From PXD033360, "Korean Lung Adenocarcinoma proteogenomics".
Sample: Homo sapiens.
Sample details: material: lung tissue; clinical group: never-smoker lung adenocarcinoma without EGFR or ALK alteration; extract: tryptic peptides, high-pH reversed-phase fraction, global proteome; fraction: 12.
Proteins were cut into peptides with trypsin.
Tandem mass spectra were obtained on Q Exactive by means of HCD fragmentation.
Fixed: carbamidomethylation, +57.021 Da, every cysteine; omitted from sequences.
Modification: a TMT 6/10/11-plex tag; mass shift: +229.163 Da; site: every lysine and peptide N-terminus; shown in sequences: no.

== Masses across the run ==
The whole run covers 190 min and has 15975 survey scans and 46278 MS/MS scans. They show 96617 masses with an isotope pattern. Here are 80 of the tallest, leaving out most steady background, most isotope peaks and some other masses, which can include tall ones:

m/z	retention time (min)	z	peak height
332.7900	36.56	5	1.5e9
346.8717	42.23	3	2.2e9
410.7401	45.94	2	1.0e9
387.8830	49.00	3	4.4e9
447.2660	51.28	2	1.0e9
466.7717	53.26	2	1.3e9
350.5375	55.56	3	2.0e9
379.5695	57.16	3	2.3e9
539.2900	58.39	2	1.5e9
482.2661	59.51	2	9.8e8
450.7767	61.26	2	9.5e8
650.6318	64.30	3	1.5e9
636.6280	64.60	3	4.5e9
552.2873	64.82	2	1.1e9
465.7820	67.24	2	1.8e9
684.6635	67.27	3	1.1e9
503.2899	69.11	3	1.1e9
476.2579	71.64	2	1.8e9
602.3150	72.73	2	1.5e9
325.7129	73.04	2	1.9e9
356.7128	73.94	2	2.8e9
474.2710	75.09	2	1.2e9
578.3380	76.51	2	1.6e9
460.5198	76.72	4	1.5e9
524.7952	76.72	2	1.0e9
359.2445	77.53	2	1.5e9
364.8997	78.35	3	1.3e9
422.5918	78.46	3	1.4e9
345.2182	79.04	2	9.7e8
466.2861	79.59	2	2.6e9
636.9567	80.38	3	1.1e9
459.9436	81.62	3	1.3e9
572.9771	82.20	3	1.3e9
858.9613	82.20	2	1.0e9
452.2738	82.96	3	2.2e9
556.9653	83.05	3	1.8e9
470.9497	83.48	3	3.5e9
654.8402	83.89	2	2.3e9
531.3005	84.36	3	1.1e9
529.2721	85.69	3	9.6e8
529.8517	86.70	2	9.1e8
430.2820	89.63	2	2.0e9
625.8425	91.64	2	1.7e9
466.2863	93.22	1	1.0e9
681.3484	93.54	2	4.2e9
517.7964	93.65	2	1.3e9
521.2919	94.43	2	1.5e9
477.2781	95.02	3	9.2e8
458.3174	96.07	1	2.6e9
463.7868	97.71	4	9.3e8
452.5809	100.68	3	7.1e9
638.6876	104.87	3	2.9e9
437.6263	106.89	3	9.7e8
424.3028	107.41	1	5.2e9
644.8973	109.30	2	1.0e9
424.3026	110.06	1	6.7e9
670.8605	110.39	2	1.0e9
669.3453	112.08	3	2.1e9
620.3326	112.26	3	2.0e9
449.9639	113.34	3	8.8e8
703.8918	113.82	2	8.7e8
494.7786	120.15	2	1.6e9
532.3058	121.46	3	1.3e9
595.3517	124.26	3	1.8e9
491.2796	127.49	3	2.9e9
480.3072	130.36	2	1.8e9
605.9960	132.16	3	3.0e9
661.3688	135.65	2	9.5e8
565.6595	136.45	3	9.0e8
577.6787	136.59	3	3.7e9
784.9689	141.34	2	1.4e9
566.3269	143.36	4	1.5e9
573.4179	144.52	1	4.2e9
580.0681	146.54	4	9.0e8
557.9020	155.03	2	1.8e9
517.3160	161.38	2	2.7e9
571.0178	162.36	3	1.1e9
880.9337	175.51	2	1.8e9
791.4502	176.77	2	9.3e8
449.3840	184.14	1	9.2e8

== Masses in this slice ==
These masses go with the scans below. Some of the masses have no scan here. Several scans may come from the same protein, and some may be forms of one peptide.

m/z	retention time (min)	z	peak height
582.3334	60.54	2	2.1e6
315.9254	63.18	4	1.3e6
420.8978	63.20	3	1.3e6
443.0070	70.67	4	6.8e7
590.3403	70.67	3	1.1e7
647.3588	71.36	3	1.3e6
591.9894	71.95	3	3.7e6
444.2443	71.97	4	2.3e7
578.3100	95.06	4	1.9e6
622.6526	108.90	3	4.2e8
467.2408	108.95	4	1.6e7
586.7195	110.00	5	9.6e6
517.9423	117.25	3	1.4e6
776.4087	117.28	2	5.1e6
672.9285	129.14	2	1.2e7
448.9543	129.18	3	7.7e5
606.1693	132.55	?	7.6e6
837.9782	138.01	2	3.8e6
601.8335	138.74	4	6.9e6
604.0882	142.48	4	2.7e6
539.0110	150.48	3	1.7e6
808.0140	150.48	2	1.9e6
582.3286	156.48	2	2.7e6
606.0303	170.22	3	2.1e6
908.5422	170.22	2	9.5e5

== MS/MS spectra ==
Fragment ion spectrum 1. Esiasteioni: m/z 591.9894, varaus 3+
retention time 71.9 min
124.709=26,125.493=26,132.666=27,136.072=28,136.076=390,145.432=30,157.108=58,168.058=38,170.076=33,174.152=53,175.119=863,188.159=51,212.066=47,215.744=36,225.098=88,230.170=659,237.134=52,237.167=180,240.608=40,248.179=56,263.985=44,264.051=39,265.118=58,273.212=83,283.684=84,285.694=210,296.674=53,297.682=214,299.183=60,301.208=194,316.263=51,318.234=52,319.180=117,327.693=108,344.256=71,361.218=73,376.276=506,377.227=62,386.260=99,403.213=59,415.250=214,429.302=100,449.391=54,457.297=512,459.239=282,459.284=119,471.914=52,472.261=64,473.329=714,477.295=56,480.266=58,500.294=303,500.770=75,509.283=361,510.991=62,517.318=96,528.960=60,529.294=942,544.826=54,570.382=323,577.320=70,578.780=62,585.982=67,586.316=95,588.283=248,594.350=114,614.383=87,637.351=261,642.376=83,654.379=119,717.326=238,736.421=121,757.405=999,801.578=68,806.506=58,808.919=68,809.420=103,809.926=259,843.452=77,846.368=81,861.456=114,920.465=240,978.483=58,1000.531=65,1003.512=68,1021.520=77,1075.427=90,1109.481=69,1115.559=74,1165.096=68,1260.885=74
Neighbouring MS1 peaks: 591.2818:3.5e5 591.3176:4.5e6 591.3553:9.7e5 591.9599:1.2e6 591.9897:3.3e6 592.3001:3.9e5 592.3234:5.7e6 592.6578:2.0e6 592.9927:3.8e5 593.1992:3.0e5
What it could be:
1. ANNIDYTVHSVRR (0.99)
Protein: Tripeptidyl-peptidase 2 (TPP2, P29144)
Peak identities:
imm(Y) 136.08
y(1)-H2O 157.11
y(1) 175.12
internal-HS 225.10
tag ion 230.17
internal-VH 237.13
internal-YT 265.12
a(1) 273.21
b(1) 301.21
y(5)-NH3 2+ 319.18
y(5) 2+ 327.69
y(6) 2+ 377.23
b(2) 415.25
internal-HSVR 480.27
y(4)-NH3 500.29
y(8)-NH3 2+ 500.77
y(8) 2+ 509.28
y(4) 517.32
b(3) 529.29
precursor-H2O 3+ 585.98
precursor-NH3 3+ 586.32
a(4) 614.38
y(5)-NH3 637.35
b(4) 642.38
y(5) 654.38
y(6)-NH3 736.42
b(5) 757.41
b(6) 920.47
y(8)-NH3 1000.53
b(7)-H2O 1003.51
b(7) 1021.52
y(9)-NH3 1115.56

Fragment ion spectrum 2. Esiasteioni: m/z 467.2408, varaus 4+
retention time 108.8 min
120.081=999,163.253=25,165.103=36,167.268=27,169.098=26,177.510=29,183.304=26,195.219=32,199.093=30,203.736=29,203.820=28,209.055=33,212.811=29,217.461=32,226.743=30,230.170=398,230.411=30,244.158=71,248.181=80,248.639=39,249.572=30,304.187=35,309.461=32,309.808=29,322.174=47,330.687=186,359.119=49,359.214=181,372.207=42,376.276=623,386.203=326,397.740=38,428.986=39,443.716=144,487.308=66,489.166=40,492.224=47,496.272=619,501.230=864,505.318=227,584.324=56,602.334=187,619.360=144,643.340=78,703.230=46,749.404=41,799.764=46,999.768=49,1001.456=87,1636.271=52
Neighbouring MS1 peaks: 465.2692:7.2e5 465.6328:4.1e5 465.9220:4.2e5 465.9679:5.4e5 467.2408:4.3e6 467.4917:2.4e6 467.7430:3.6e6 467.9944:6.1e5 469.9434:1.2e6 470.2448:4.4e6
What it could be:
1. EHFQDDVFNEK (0.99)
Protein: Nicotinamide phosphoribosyltransferase (NAMPT, P43490)
Peak identities:
imm(F) 120.08
tag ion 230.17
y(2)-H2O 2+ 244.16
b(2) 2+ 248.64
b(3) 2+ 322.17
internal-QDD 359.12
b(1) 359.21
y(1) 376.28
b(4) 2+ 386.20
b(5) 2+ 443.72
y(2)-H2O 487.31
b(6)-H2O 2+ 492.22
b(2) 496.27
b(6) 2+ 501.23
y(2) 505.32
y(3)-NH3 602.33
y(3) 619.36
b(3) 643.34
y(4)-NH3 749.40
b(6) 1001.46

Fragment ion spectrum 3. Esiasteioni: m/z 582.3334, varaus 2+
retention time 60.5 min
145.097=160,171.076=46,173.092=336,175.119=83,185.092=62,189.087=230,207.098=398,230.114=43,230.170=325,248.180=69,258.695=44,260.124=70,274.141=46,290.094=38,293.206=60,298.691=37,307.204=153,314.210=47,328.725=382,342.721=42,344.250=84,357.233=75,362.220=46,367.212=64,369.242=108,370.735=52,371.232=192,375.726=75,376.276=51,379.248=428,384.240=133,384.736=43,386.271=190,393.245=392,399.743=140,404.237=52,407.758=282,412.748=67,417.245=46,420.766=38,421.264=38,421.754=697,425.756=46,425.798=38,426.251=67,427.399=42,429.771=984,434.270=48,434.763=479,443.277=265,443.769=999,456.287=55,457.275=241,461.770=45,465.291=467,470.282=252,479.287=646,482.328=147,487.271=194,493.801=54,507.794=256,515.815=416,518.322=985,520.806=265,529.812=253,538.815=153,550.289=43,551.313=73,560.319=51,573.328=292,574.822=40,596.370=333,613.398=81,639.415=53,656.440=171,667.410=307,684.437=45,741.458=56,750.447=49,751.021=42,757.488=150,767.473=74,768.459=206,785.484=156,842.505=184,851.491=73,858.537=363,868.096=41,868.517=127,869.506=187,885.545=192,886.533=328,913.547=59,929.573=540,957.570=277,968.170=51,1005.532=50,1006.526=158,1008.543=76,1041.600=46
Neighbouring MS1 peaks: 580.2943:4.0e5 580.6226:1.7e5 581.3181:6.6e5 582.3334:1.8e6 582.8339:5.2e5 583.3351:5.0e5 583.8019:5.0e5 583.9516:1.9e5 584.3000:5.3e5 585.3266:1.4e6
What it could be:
1. RINATTATS (0.85)
Protein: Protein Abitram (ABITRAM, Q9NX38)
Peak identities:
y(2)-H2O 189.09
y(2) 207.10
tag ion 230.17
y(3)-H2O 260.12
internal-ATT 274.14
b(4) 2+ 342.72
b(5)-H2O 2+ 384.24
b(5)-NH3 2+ 384.74
b(1) 386.27
b(5) 2+ 393.25
b(6)-H2O 2+ 434.76
b(6) 2+ 443.77
b(7)-H2O 2+ 470.28
b(7) 2+ 479.29
b(2)-NH3 482.33
b(8)-H2O 2+ 520.81
b(8) 2+ 529.81
precursor-H2O 2+ 573.33
b(3)-NH3 596.37
b(3) 613.40
a(4) 656.44
b(4)-NH3 667.41
b(4) 684.44
a(5) 757.49
b(5)-H2O 767.47
b(5)-NH3 768.46
b(5) 785.48
a(6) 858.54
b(6)-H2O 868.52
b(6)-NH3 869.51
b(6) 886.53
a(7) 929.57
b(7) 957.57

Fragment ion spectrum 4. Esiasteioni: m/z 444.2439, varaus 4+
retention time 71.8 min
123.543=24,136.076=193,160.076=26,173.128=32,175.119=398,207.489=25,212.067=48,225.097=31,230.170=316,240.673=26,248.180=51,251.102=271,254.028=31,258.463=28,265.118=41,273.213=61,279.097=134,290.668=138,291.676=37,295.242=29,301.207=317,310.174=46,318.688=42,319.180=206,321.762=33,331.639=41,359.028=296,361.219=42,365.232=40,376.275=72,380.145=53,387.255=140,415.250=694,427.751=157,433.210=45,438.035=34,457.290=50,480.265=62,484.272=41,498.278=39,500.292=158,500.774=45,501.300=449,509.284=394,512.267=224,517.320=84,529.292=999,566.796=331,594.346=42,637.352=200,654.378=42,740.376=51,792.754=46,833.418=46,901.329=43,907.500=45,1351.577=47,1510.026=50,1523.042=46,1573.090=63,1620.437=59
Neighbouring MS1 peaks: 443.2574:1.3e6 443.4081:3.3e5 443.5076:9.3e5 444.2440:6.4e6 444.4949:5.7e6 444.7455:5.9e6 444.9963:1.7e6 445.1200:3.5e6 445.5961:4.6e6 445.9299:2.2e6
Same neutral mass as scan 1, at another charge and at about the same time. The peaks in common include that scan's b(1), b(2), b(3), y(1), y(4), y(5) and y(8) 2+.
What it could be:
1. ANNIDYTVHSVRR (0.99)
Protein: Tripeptidyl-peptidase 2 (TPP2, P29144)
Peak identities:
imm(Y) 136.08
y(1) 175.12
internal-HS 225.10
tag ion 230.17
internal-DY-CO 251.10
internal-YT 265.12
a(1) 273.21
internal-DY 279.10
b(1) 301.21
y(5)-H2O 2+ 318.69
y(5)-NH3 2+ 319.18
internal-DYT 380.15
a(2) 387.26
b(2) 415.25
y(7) 2+ 427.75
internal-HSVR 480.27
y(4)-NH3 500.29
y(8)-NH3 2+ 500.77
a(3) 501.30
y(8) 2+ 509.28
b(3)-NH3 512.27
y(4) 517.32
b(3) 529.29
y(9) 2+ 566.80
y(5)-NH3 637.35
y(5) 654.38
b(5)-NH3 740.38

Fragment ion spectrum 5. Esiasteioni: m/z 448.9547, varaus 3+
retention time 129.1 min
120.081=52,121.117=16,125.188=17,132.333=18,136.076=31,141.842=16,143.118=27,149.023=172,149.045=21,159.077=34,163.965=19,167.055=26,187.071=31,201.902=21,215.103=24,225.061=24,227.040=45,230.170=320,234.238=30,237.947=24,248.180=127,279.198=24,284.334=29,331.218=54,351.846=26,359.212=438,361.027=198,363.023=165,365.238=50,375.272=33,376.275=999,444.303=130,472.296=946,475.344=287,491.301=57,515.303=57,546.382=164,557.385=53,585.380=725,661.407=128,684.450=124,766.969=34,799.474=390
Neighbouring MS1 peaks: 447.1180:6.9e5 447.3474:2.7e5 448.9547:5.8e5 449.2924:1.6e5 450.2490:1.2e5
What it could be:
1. EIIVDAVK (0.99)
Protein: Ribonucleoside-diphosphate reductase subunit M2 B (RRM2B, Q7LG56)
Peak identities:
internal-DA-CO 159.08
internal-DA 187.07
internal-VD 215.10
tag ion 230.17
a(1) 331.22
b(1) 359.21
y(1) 376.28
a(2) 444.30
b(2) 472.30
y(2) 475.34
y(3) 546.38
a(3) 557.39
b(3) 585.38
y(4) 661.41
b(4) 684.45
b(5) 799.47

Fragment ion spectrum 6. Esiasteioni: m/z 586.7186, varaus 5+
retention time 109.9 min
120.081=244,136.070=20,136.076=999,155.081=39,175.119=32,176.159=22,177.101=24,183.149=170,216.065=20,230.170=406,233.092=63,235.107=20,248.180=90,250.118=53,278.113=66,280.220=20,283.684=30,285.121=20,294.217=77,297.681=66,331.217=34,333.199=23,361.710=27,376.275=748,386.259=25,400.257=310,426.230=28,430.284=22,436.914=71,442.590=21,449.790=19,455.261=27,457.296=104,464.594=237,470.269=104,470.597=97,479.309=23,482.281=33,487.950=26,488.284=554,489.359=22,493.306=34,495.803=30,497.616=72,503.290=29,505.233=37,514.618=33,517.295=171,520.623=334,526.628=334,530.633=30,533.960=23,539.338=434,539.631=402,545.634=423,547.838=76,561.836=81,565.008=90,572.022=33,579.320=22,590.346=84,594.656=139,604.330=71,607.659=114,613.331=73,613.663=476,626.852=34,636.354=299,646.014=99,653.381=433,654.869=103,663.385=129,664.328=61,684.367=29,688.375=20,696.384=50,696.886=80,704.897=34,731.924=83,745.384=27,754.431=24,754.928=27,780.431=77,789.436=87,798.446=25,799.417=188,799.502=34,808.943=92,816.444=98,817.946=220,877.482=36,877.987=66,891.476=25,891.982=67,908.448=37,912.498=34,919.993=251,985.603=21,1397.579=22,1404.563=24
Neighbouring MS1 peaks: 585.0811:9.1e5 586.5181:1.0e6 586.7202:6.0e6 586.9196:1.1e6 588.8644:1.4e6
What it could be:
1. KPDVSHGEM(ox)VSGFGPIYNYK at M+1 (0.90)
2. KPDVSHGEMVSGFGP(ox)IYNYK at M+1 (0.10)
The site of the modification is ambiguous.
Protein: C4b-binding protein alpha chain (C4BPA, P04003)
Peak identities, taking the likeliest candidate:
imm(F) 120.08
imm(Y) 136.08
tag ion 230.17
b(1) 2+ 294.22
y(1) 376.28
b(3) 2+ 400.26
b(8) 3+ 436.91
b(4) 2+ 449.79
b(5) 2+ 493.31
y(2) 539.34
b(6) 2+ 561.84
b(7) 2+ 590.35
y(3)-NH3 636.35
y(3) 653.38
b(8) 2+ 654.87
y(4)-NH3 799.42
b(3) 799.50
y(4) 816.44
y(5)-NH3 912.50
b(5) 985.60

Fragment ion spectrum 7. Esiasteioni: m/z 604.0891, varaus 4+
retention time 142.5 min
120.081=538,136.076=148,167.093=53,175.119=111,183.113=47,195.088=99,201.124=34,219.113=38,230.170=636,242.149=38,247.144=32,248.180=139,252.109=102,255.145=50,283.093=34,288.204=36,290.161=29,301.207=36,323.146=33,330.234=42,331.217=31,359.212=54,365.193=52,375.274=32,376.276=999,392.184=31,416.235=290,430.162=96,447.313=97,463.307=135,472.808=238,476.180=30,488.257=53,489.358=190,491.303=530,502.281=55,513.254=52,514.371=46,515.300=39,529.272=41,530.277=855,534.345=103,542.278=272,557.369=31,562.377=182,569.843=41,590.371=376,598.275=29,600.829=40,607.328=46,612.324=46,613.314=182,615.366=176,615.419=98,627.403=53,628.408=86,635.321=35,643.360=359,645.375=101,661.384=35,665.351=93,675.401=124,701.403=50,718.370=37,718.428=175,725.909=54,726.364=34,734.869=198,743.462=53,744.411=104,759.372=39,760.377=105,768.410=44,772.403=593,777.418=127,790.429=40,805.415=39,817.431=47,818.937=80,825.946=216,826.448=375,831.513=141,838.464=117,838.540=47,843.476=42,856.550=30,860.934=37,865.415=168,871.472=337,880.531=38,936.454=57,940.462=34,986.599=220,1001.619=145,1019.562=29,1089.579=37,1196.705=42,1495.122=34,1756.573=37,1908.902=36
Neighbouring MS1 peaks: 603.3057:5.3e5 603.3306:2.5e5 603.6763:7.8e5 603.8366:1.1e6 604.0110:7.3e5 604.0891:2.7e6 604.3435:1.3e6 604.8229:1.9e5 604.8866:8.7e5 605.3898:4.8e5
What it could be:
1. ADNIEVFAQGHGIIQVDK at M+1 (0.99)
Protein: Tripeptidyl-peptidase 2 (TPP2, P29144)
Peak identities:
imm(F) 120.08
internal-GH-CO 167.09
internal-GH 195.09
internal-FA 219.11
tag ion 230.17
internal-IQ 242.15
internal-VF 247.14
internal-GHG 252.11
b(1) 301.21
internal-QGH 323.15
internal-GHGI 365.19
y(1) 376.28
b(2) 416.24
y(6) 2+ 472.81
y(2) 491.30
a(3) 502.28
b(3)-NH3 513.25
b(3) 530.28
y(8) 2+ 569.84
y(3) 590.37
a(4) 615.37
b(4) 643.36
y(4)-NH3 701.40
y(4) 718.43
b(12)-NH3 2+ 726.36
b(12) 2+ 734.87
a(5) 744.41
b(5) 772.40
y(5) 831.51
a(6) 843.48
b(6) 871.47
y(7) 1001.62
b(8) 1089.58

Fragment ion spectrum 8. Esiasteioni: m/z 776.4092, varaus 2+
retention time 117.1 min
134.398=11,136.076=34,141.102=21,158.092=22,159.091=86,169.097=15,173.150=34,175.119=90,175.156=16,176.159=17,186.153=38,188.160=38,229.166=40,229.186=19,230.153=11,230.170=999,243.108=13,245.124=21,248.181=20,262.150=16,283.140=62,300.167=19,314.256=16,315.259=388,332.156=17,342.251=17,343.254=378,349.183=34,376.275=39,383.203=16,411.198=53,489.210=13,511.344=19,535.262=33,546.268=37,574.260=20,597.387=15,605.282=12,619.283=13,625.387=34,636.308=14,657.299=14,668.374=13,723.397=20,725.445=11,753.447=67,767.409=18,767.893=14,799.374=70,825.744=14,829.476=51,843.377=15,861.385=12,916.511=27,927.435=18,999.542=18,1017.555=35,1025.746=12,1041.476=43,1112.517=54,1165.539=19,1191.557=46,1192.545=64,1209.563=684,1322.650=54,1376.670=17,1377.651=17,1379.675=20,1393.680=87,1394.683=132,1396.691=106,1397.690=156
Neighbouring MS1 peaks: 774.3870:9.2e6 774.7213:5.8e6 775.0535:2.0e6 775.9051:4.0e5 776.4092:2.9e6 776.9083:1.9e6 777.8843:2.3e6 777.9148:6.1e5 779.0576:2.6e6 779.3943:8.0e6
What it could be:
1. LPANQYTWSSR (0.99)
Protein: Tripeptidyl-peptidase 2 (TPP2, P29144)
Peak identities:
imm(Y) 136.08
internal-PA-CO 141.10
y(1)-NH3 158.09
imm(W) 159.09
internal-PA 169.10
y(1) 175.12
tag ion 230.17
internal-NQ 243.11
y(2)-NH3 245.12
y(2) 262.15
internal-PAN 283.14
a(1) 315.26
y(3)-NH3 332.16
b(1) 343.25
y(3) 349.18
internal-PANQ 411.20
b(3) 511.34
y(4) 535.26
internal-PANQY 574.26
y(10) 2+ 605.28
y(5)-NH3 619.28
b(4) 625.39
y(5) 636.31
b(5) 753.45
precursor-H2O 2+ 767.41
precursor-NH3 2+ 767.89
y(6) 799.37
b(6) 916.51
y(7) 927.44
b(7)-H2O 999.54
b(7) 1017.56
y(8) 1041.48
y(9) 1112.52
y(10)-H2O 1191.56
y(10)-NH3 1192.55
y(10) 1209.56

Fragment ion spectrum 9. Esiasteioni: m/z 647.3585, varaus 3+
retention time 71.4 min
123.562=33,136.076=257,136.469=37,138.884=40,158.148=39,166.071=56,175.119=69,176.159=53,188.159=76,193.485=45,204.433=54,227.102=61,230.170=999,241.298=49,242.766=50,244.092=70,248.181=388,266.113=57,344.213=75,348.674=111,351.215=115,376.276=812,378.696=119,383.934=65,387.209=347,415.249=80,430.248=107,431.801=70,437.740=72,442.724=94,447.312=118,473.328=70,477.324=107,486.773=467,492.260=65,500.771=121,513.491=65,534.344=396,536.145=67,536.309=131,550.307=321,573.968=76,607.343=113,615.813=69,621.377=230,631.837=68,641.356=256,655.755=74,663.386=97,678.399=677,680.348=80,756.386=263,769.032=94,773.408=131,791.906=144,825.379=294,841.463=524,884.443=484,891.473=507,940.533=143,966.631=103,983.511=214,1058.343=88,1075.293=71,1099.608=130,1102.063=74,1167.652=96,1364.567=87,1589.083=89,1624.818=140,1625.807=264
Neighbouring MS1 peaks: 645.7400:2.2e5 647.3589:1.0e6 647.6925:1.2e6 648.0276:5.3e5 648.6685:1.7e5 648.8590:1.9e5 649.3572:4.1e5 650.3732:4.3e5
What it could be:
1. NASRDQVVYGSGTK (0.99)
Protein: Voltage-gated chloride channel TMC4 (TMC4, Q7Z404)
Peak identities:
imm(Y) 136.08
tag ion 230.17
internal-DQ 244.09
b(1) 344.21
y(1) 376.28
b(5)-NH3 2+ 378.70
b(5) 2+ 387.21
b(2) 415.25
b(6)-NH3 2+ 442.72
y(2) 477.32
b(7)-NH3 2+ 492.26
b(7) 2+ 500.77
y(3) 534.34
b(8) 2+ 550.31
y(4) 621.38
b(9) 2+ 631.84
precursor-H2O 3+ 641.36
y(5) 678.40
b(5)-NH3 756.39
b(5) 773.41
y(6) 841.46
b(6)-NH3 884.44
y(7) 940.53
b(7)-NH3 983.51
b(8) 1099.61
y(9) 1167.65

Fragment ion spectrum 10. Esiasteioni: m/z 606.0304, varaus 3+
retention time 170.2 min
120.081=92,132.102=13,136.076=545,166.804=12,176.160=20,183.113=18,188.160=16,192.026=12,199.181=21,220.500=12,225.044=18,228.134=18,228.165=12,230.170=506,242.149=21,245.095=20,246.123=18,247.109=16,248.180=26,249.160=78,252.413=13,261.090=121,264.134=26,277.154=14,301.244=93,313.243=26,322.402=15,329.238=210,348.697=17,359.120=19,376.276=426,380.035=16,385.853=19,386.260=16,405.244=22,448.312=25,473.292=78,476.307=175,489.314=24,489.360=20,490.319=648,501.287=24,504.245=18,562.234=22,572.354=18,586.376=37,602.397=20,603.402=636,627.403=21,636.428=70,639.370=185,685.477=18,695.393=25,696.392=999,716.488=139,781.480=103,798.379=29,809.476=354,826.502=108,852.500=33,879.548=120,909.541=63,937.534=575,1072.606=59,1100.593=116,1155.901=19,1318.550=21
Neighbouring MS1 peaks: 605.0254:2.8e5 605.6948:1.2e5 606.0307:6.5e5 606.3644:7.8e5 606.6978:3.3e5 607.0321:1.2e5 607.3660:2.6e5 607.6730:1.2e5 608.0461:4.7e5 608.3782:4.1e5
What it could be:
1. VFYGLQYILNK (0.99)
Protein: Nicotinamide phosphoribosyltransferase (NAMPT, P43490)
Peak identities:
imm(F) 120.08
imm(Y) 136.08
internal-LN 228.13
tag ion 230.17
internal-LQ 242.15
internal-YI-CO 249.16
internal-YI 277.15
a(1) 301.24
b(1) 329.24
y(1) 376.28
a(2) 448.31
y(2)-NH3 473.29
b(2) 476.31
y(2) 490.32
y(3)-NH3 586.38
y(3) 603.40
b(3) 639.37
b(4) 696.39
y(4) 716.49
a(5) 781.48
b(5) 809.48
y(5) 879.55
a(6) 909.54
b(6) 937.53
a(7) 1072.61
b(7) 1100.59

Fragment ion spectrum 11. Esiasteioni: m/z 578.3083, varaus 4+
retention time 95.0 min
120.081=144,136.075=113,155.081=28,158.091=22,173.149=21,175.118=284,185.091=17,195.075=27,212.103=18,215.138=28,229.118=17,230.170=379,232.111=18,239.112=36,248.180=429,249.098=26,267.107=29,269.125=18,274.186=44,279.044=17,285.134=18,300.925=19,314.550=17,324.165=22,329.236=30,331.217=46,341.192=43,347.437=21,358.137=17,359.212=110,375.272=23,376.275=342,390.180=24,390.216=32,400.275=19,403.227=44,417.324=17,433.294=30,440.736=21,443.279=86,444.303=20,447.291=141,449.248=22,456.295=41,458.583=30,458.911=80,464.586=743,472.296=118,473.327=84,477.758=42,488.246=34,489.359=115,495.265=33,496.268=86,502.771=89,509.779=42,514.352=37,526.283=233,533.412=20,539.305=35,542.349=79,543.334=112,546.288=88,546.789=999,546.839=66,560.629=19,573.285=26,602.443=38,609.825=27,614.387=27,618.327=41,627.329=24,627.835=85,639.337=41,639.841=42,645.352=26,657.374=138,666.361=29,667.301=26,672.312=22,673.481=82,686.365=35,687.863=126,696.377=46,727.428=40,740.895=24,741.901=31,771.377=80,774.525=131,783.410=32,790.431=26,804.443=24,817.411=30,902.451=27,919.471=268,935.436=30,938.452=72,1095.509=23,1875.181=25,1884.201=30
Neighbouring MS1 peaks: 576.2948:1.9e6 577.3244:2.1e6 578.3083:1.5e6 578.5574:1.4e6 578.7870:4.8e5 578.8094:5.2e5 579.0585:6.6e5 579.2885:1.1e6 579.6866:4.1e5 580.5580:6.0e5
What it could be:
1. ELANFDPSRPGPPSGRVER (0.99)
Protein: Lipolysis-stimulated lipoprotein receptor (LSR, Q86X29)
Peak identities:
imm(F) 120.08
y(1)-NH3 158.09
y(1) 175.12
tag ion 230.17
a(1) 331.22
internal-PSR 341.19
b(1) 359.21
y(3) 403.23
y(8)-NH3 2+ 440.74
a(2) 444.30
y(8) 2+ 449.25
y(13) 3+ 464.59
b(2) 472.30
y(9) 2+ 477.76
internal-PSRPG 495.27
y(10) 2+ 526.28
b(3) 543.33
y(12)-NH3 2+ 639.34
y(12)-NH3 2+ isotope 639.84
b(4) 657.37
y(13)-NH3 2+ 687.86
y(13) 2+ 696.38
y(7)-NH3 783.41
b(5) 804.44
b(6)-NH3 902.45
b(6) 919.47

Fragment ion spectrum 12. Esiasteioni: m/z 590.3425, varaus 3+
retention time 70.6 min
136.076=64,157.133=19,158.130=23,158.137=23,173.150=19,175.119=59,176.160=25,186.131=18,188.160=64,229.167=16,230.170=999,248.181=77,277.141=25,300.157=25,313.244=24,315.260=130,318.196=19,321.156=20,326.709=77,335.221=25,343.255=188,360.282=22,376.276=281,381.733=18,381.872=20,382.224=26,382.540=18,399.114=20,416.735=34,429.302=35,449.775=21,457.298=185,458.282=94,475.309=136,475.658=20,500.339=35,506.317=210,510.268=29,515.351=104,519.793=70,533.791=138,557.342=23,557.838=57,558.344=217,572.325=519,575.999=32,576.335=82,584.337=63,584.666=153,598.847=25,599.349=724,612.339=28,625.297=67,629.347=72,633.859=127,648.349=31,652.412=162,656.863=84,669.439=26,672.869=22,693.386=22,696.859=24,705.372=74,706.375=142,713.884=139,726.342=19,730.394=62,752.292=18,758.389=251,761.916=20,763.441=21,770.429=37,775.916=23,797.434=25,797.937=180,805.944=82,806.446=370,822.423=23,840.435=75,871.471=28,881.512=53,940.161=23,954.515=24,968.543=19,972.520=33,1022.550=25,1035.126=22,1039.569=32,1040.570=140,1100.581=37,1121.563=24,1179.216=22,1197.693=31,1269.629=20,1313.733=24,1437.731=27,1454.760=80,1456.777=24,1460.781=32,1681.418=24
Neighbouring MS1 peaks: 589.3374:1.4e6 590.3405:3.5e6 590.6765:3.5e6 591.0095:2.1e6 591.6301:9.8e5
What it could be:
1. LNN(deam)GEITQHRK (0.99)
Protein: C4b-binding protein alpha chain (C4BPA, P04003)
Peak identities:
tag ion 230.17
internal-GEI 300.16
a(1) 315.26
y(3)-NH3 2+ 326.71
y(3) 2+ 335.22
b(1) 343.26
y(1) 376.28
a(2) 429.30
y(5) 2+ 449.78
b(2) 457.30
y(6) 2+ 506.32
y(2)-NH3 515.35
b(3) 572.33
precursor-H2O 3+ 584.34
precursor-NH3 3+ 584.67
y(8) 2+ 599.35
b(4) 629.35
y(9)-NH3 2+ 648.35
y(3)-NH3 652.41
y(9) 2+ 656.86
y(3) 669.44
y(10)-NH3 2+ 705.37
y(10) 2+ 713.88
a(5) 730.39
b(5) 758.39
b(6) 871.47
y(5)-NH3 881.51
b(7)-H2O 954.52
b(7) 972.52
b(8) 1100.58
y(8) 1197.69

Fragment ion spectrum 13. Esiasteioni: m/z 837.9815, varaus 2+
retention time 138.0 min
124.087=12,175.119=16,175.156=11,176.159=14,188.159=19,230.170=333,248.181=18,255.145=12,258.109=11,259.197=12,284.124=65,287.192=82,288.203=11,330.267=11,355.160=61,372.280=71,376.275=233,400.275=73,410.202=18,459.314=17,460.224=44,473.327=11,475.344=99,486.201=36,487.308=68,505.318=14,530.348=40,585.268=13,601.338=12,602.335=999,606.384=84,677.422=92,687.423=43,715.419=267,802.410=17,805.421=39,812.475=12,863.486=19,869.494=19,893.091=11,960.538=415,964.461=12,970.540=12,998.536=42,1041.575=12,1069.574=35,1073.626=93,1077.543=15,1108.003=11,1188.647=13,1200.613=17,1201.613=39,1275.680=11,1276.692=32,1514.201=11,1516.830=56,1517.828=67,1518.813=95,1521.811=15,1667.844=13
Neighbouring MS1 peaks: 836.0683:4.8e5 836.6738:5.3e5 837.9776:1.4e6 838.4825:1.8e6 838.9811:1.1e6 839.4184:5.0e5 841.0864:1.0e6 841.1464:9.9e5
What it could be:
1. GLSDIPGEAMVK (0.99)
Protein: Casein kinase II subunit beta (CSNK2B, P67870)
Peak identities:
tag ion 230.17
internal-GEA 258.11
a(1) 259.20
internal-PGE 284.12
b(1) 287.19
internal-PGEA 355.16
a(2) 372.28
y(1) 376.28
b(2) 400.28
a(3) 459.31
y(2) 475.34
internal-PGEAM 486.20
b(3) 487.31
internal-PGEAMV 585.27
b(4) 602.34
y(3) 606.38
y(4) 677.42
a(5) 687.42
b(5) 715.42
b(6) 812.48
y(6) 863.49
b(7) 869.49
y(7) 960.54
a(8) 970.54
b(8) 998.54
a(9) 1041.58
b(9) 1069.57
y(8) 1073.63
y(9) 1188.65
b(10) 1200.61
y(10) 1275.68

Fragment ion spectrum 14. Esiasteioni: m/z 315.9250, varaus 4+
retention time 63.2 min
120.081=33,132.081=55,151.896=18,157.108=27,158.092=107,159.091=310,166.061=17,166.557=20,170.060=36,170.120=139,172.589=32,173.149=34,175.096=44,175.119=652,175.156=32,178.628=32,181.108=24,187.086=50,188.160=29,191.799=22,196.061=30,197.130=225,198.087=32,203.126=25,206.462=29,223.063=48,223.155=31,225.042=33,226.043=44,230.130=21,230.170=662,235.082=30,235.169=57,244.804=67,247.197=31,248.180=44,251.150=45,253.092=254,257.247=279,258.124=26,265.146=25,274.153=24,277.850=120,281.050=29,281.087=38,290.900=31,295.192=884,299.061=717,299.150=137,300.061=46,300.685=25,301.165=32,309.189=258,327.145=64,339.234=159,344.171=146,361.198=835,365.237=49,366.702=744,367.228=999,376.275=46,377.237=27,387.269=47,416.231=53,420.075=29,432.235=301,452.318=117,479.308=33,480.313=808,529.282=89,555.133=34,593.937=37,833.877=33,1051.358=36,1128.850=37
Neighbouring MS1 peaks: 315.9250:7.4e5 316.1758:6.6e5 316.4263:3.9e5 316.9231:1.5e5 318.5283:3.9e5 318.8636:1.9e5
What it could be:
1. HLHDPAWR (0.99)
Protein: Beta-1,4-galactosyltransferase 7 (B4GALT7, Q9UBV7)
Peak identities:
y(1)-H2O 157.11
y(1)-NH3 158.09
imm(W) 159.09
y(2)-NH3 2+ 172.59
y(1) 175.12
b(3) 3+ 206.46
internal-LH-CO 223.16
internal-AW-CO 230.13
tag ion 230.17
b(4) 3+ 244.80
internal-LH 251.15
internal-HD 253.09
internal-AW 258.12
y(4) 2+ 265.15
b(3) 2+ 309.19
a(1) 339.23
y(2)-NH3 344.17
y(2) 361.20
b(4) 2+ 366.70
b(1) 367.23
y(3) 432.24
a(2) 452.32
b(2) 480.31
y(4) 529.28

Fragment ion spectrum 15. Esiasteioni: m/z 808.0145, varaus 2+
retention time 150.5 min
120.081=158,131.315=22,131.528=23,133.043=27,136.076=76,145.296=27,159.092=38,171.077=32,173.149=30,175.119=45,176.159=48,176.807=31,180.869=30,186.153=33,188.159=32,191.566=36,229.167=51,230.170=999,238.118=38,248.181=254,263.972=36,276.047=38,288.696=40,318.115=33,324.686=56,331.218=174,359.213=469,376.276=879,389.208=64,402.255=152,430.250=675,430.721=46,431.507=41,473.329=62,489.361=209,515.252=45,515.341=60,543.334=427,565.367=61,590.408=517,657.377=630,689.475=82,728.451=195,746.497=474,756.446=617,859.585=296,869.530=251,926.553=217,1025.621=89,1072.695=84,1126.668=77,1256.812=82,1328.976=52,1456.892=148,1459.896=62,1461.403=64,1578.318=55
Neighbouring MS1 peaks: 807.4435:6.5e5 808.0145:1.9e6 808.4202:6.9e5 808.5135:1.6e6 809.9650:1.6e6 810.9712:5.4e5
What it could be:
1. EAINVIGVTLK (0.99)
Protein: Ral GTPase-activating protein subunit alpha-2 (RALGAPA2, Q2PPJ7)
Peak identities:
tag ion 230.17
a(1) 331.22
b(1) 359.21
y(1) 376.28
a(2) 402.26
b(2) 430.25
y(2) 489.36
a(3) 515.34
b(3) 543.33
y(3) 590.41
b(4) 657.38
y(4) 689.48
a(5) 728.45
y(5) 746.50
b(5) 756.45
y(6) 859.59
b(6) 869.53
b(7) 926.55
b(8) 1025.62
y(8) 1072.70
b(9) 1126.67
y(10) 1256.81

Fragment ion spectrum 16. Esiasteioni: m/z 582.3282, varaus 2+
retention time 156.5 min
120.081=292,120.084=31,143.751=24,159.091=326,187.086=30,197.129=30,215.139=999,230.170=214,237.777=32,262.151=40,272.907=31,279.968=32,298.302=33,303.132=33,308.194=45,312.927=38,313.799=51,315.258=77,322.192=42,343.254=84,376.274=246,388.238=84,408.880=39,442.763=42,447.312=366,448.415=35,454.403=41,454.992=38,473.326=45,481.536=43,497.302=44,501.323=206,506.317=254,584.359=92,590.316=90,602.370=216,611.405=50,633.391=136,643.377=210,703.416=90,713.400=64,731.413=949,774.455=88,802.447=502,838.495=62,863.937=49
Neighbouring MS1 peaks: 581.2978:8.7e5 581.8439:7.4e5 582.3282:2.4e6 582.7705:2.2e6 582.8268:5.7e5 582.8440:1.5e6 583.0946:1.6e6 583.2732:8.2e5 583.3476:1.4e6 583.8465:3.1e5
What it could be:
1. GTLTEAFPV (0.99)
Protein: Tripeptidyl-peptidase 2 (TPP2, P29144)
Peak identities:
imm(F) 120.08
y(2)-H2O 197.13
y(2) 215.14
tag ion 230.17
b(2) 388.24
a(3) 473.33
b(3) 501.32
b(4)-H2O 584.36
b(4) 602.37
a(5) 703.42
b(5)-H2O 713.40
b(5) 731.41
a(6) 774.46
b(6) 802.45

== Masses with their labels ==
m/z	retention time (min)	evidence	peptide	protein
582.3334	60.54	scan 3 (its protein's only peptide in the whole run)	RINATTATS	ABITRAM (rests on one peptide)
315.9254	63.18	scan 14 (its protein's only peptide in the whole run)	HLHDPAWR	B4GALT7 (rests on one peptide)
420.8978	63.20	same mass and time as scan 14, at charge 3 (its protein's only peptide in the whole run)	HLHDPAWR	B4GALT7 (rests on one peptide)
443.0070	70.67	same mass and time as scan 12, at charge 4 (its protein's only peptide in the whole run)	LNN(deam)GEITQHRK	C4BPA (rests on one peptide)
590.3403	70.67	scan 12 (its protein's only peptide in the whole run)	LNN(deam)GEITQHRK	C4BPA (rests on one peptide)
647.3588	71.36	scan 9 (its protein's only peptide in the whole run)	NASRDQVVYGSGTK	TMC4 (rests on one peptide)
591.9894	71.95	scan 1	ANNIDYTVHSVRR	TPP2
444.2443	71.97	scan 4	ANNIDYTVHSVRR	TPP2
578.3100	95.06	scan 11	ELANFDPSRPGPPSGRVER	LSR
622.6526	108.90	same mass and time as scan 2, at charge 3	EHFQDDVFNEK	NAMPT
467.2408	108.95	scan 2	EHFQDDVFNEK	NAMPT
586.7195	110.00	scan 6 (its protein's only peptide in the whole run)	KPDVSHGEM(ox)VSGFGPIYNYK at M+1 (site uncertain)	C4BPA (rests on one peptide)
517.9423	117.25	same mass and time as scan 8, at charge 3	LPANQYTWSSR	TPP2
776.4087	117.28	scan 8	LPANQYTWSSR	TPP2
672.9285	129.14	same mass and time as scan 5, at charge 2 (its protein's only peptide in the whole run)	EIIVDAVK	RRM2B (rests on one peptide)
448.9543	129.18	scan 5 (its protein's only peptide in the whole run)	EIIVDAVK	RRM2B (rests on one peptide)
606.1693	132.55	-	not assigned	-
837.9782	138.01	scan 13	GLSDIPGEAMVK	CSNK2B
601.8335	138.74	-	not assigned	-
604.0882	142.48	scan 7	ADNIEVFAQGHGIIQVDK at M+1	TPP2
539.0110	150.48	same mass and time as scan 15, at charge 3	EAINVIGVTLK	RALGAPA2
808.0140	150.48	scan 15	EAINVIGVTLK	RALGAPA2
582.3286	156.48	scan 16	GTLTEAFPV	TPP2
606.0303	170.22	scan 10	VFYGLQYILNK	NAMPT
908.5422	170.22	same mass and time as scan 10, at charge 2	VFYGLQYILNK	NAMPT

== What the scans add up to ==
- Scans 1, 4, 7, 8 and 16: 4 peptides of Tripeptidyl-peptidase 2 (TPP2, P29144). These scans cover residues 402-412, 468-480, 489-506 and 716-724 of its 1249 residues.
- Scans 2 and 10: 2 peptides of Nicotinamide phosphoribosyltransferase (NAMPT, P43490). These scans cover residues 58-68 and 89-99 of its 491 residues.
- Scans 6 and 12: 2 peptides of C4b-binding protein alpha chain (C4BPA, P04003). These scans cover residues 241-260 and 370-380 of its 597 residues.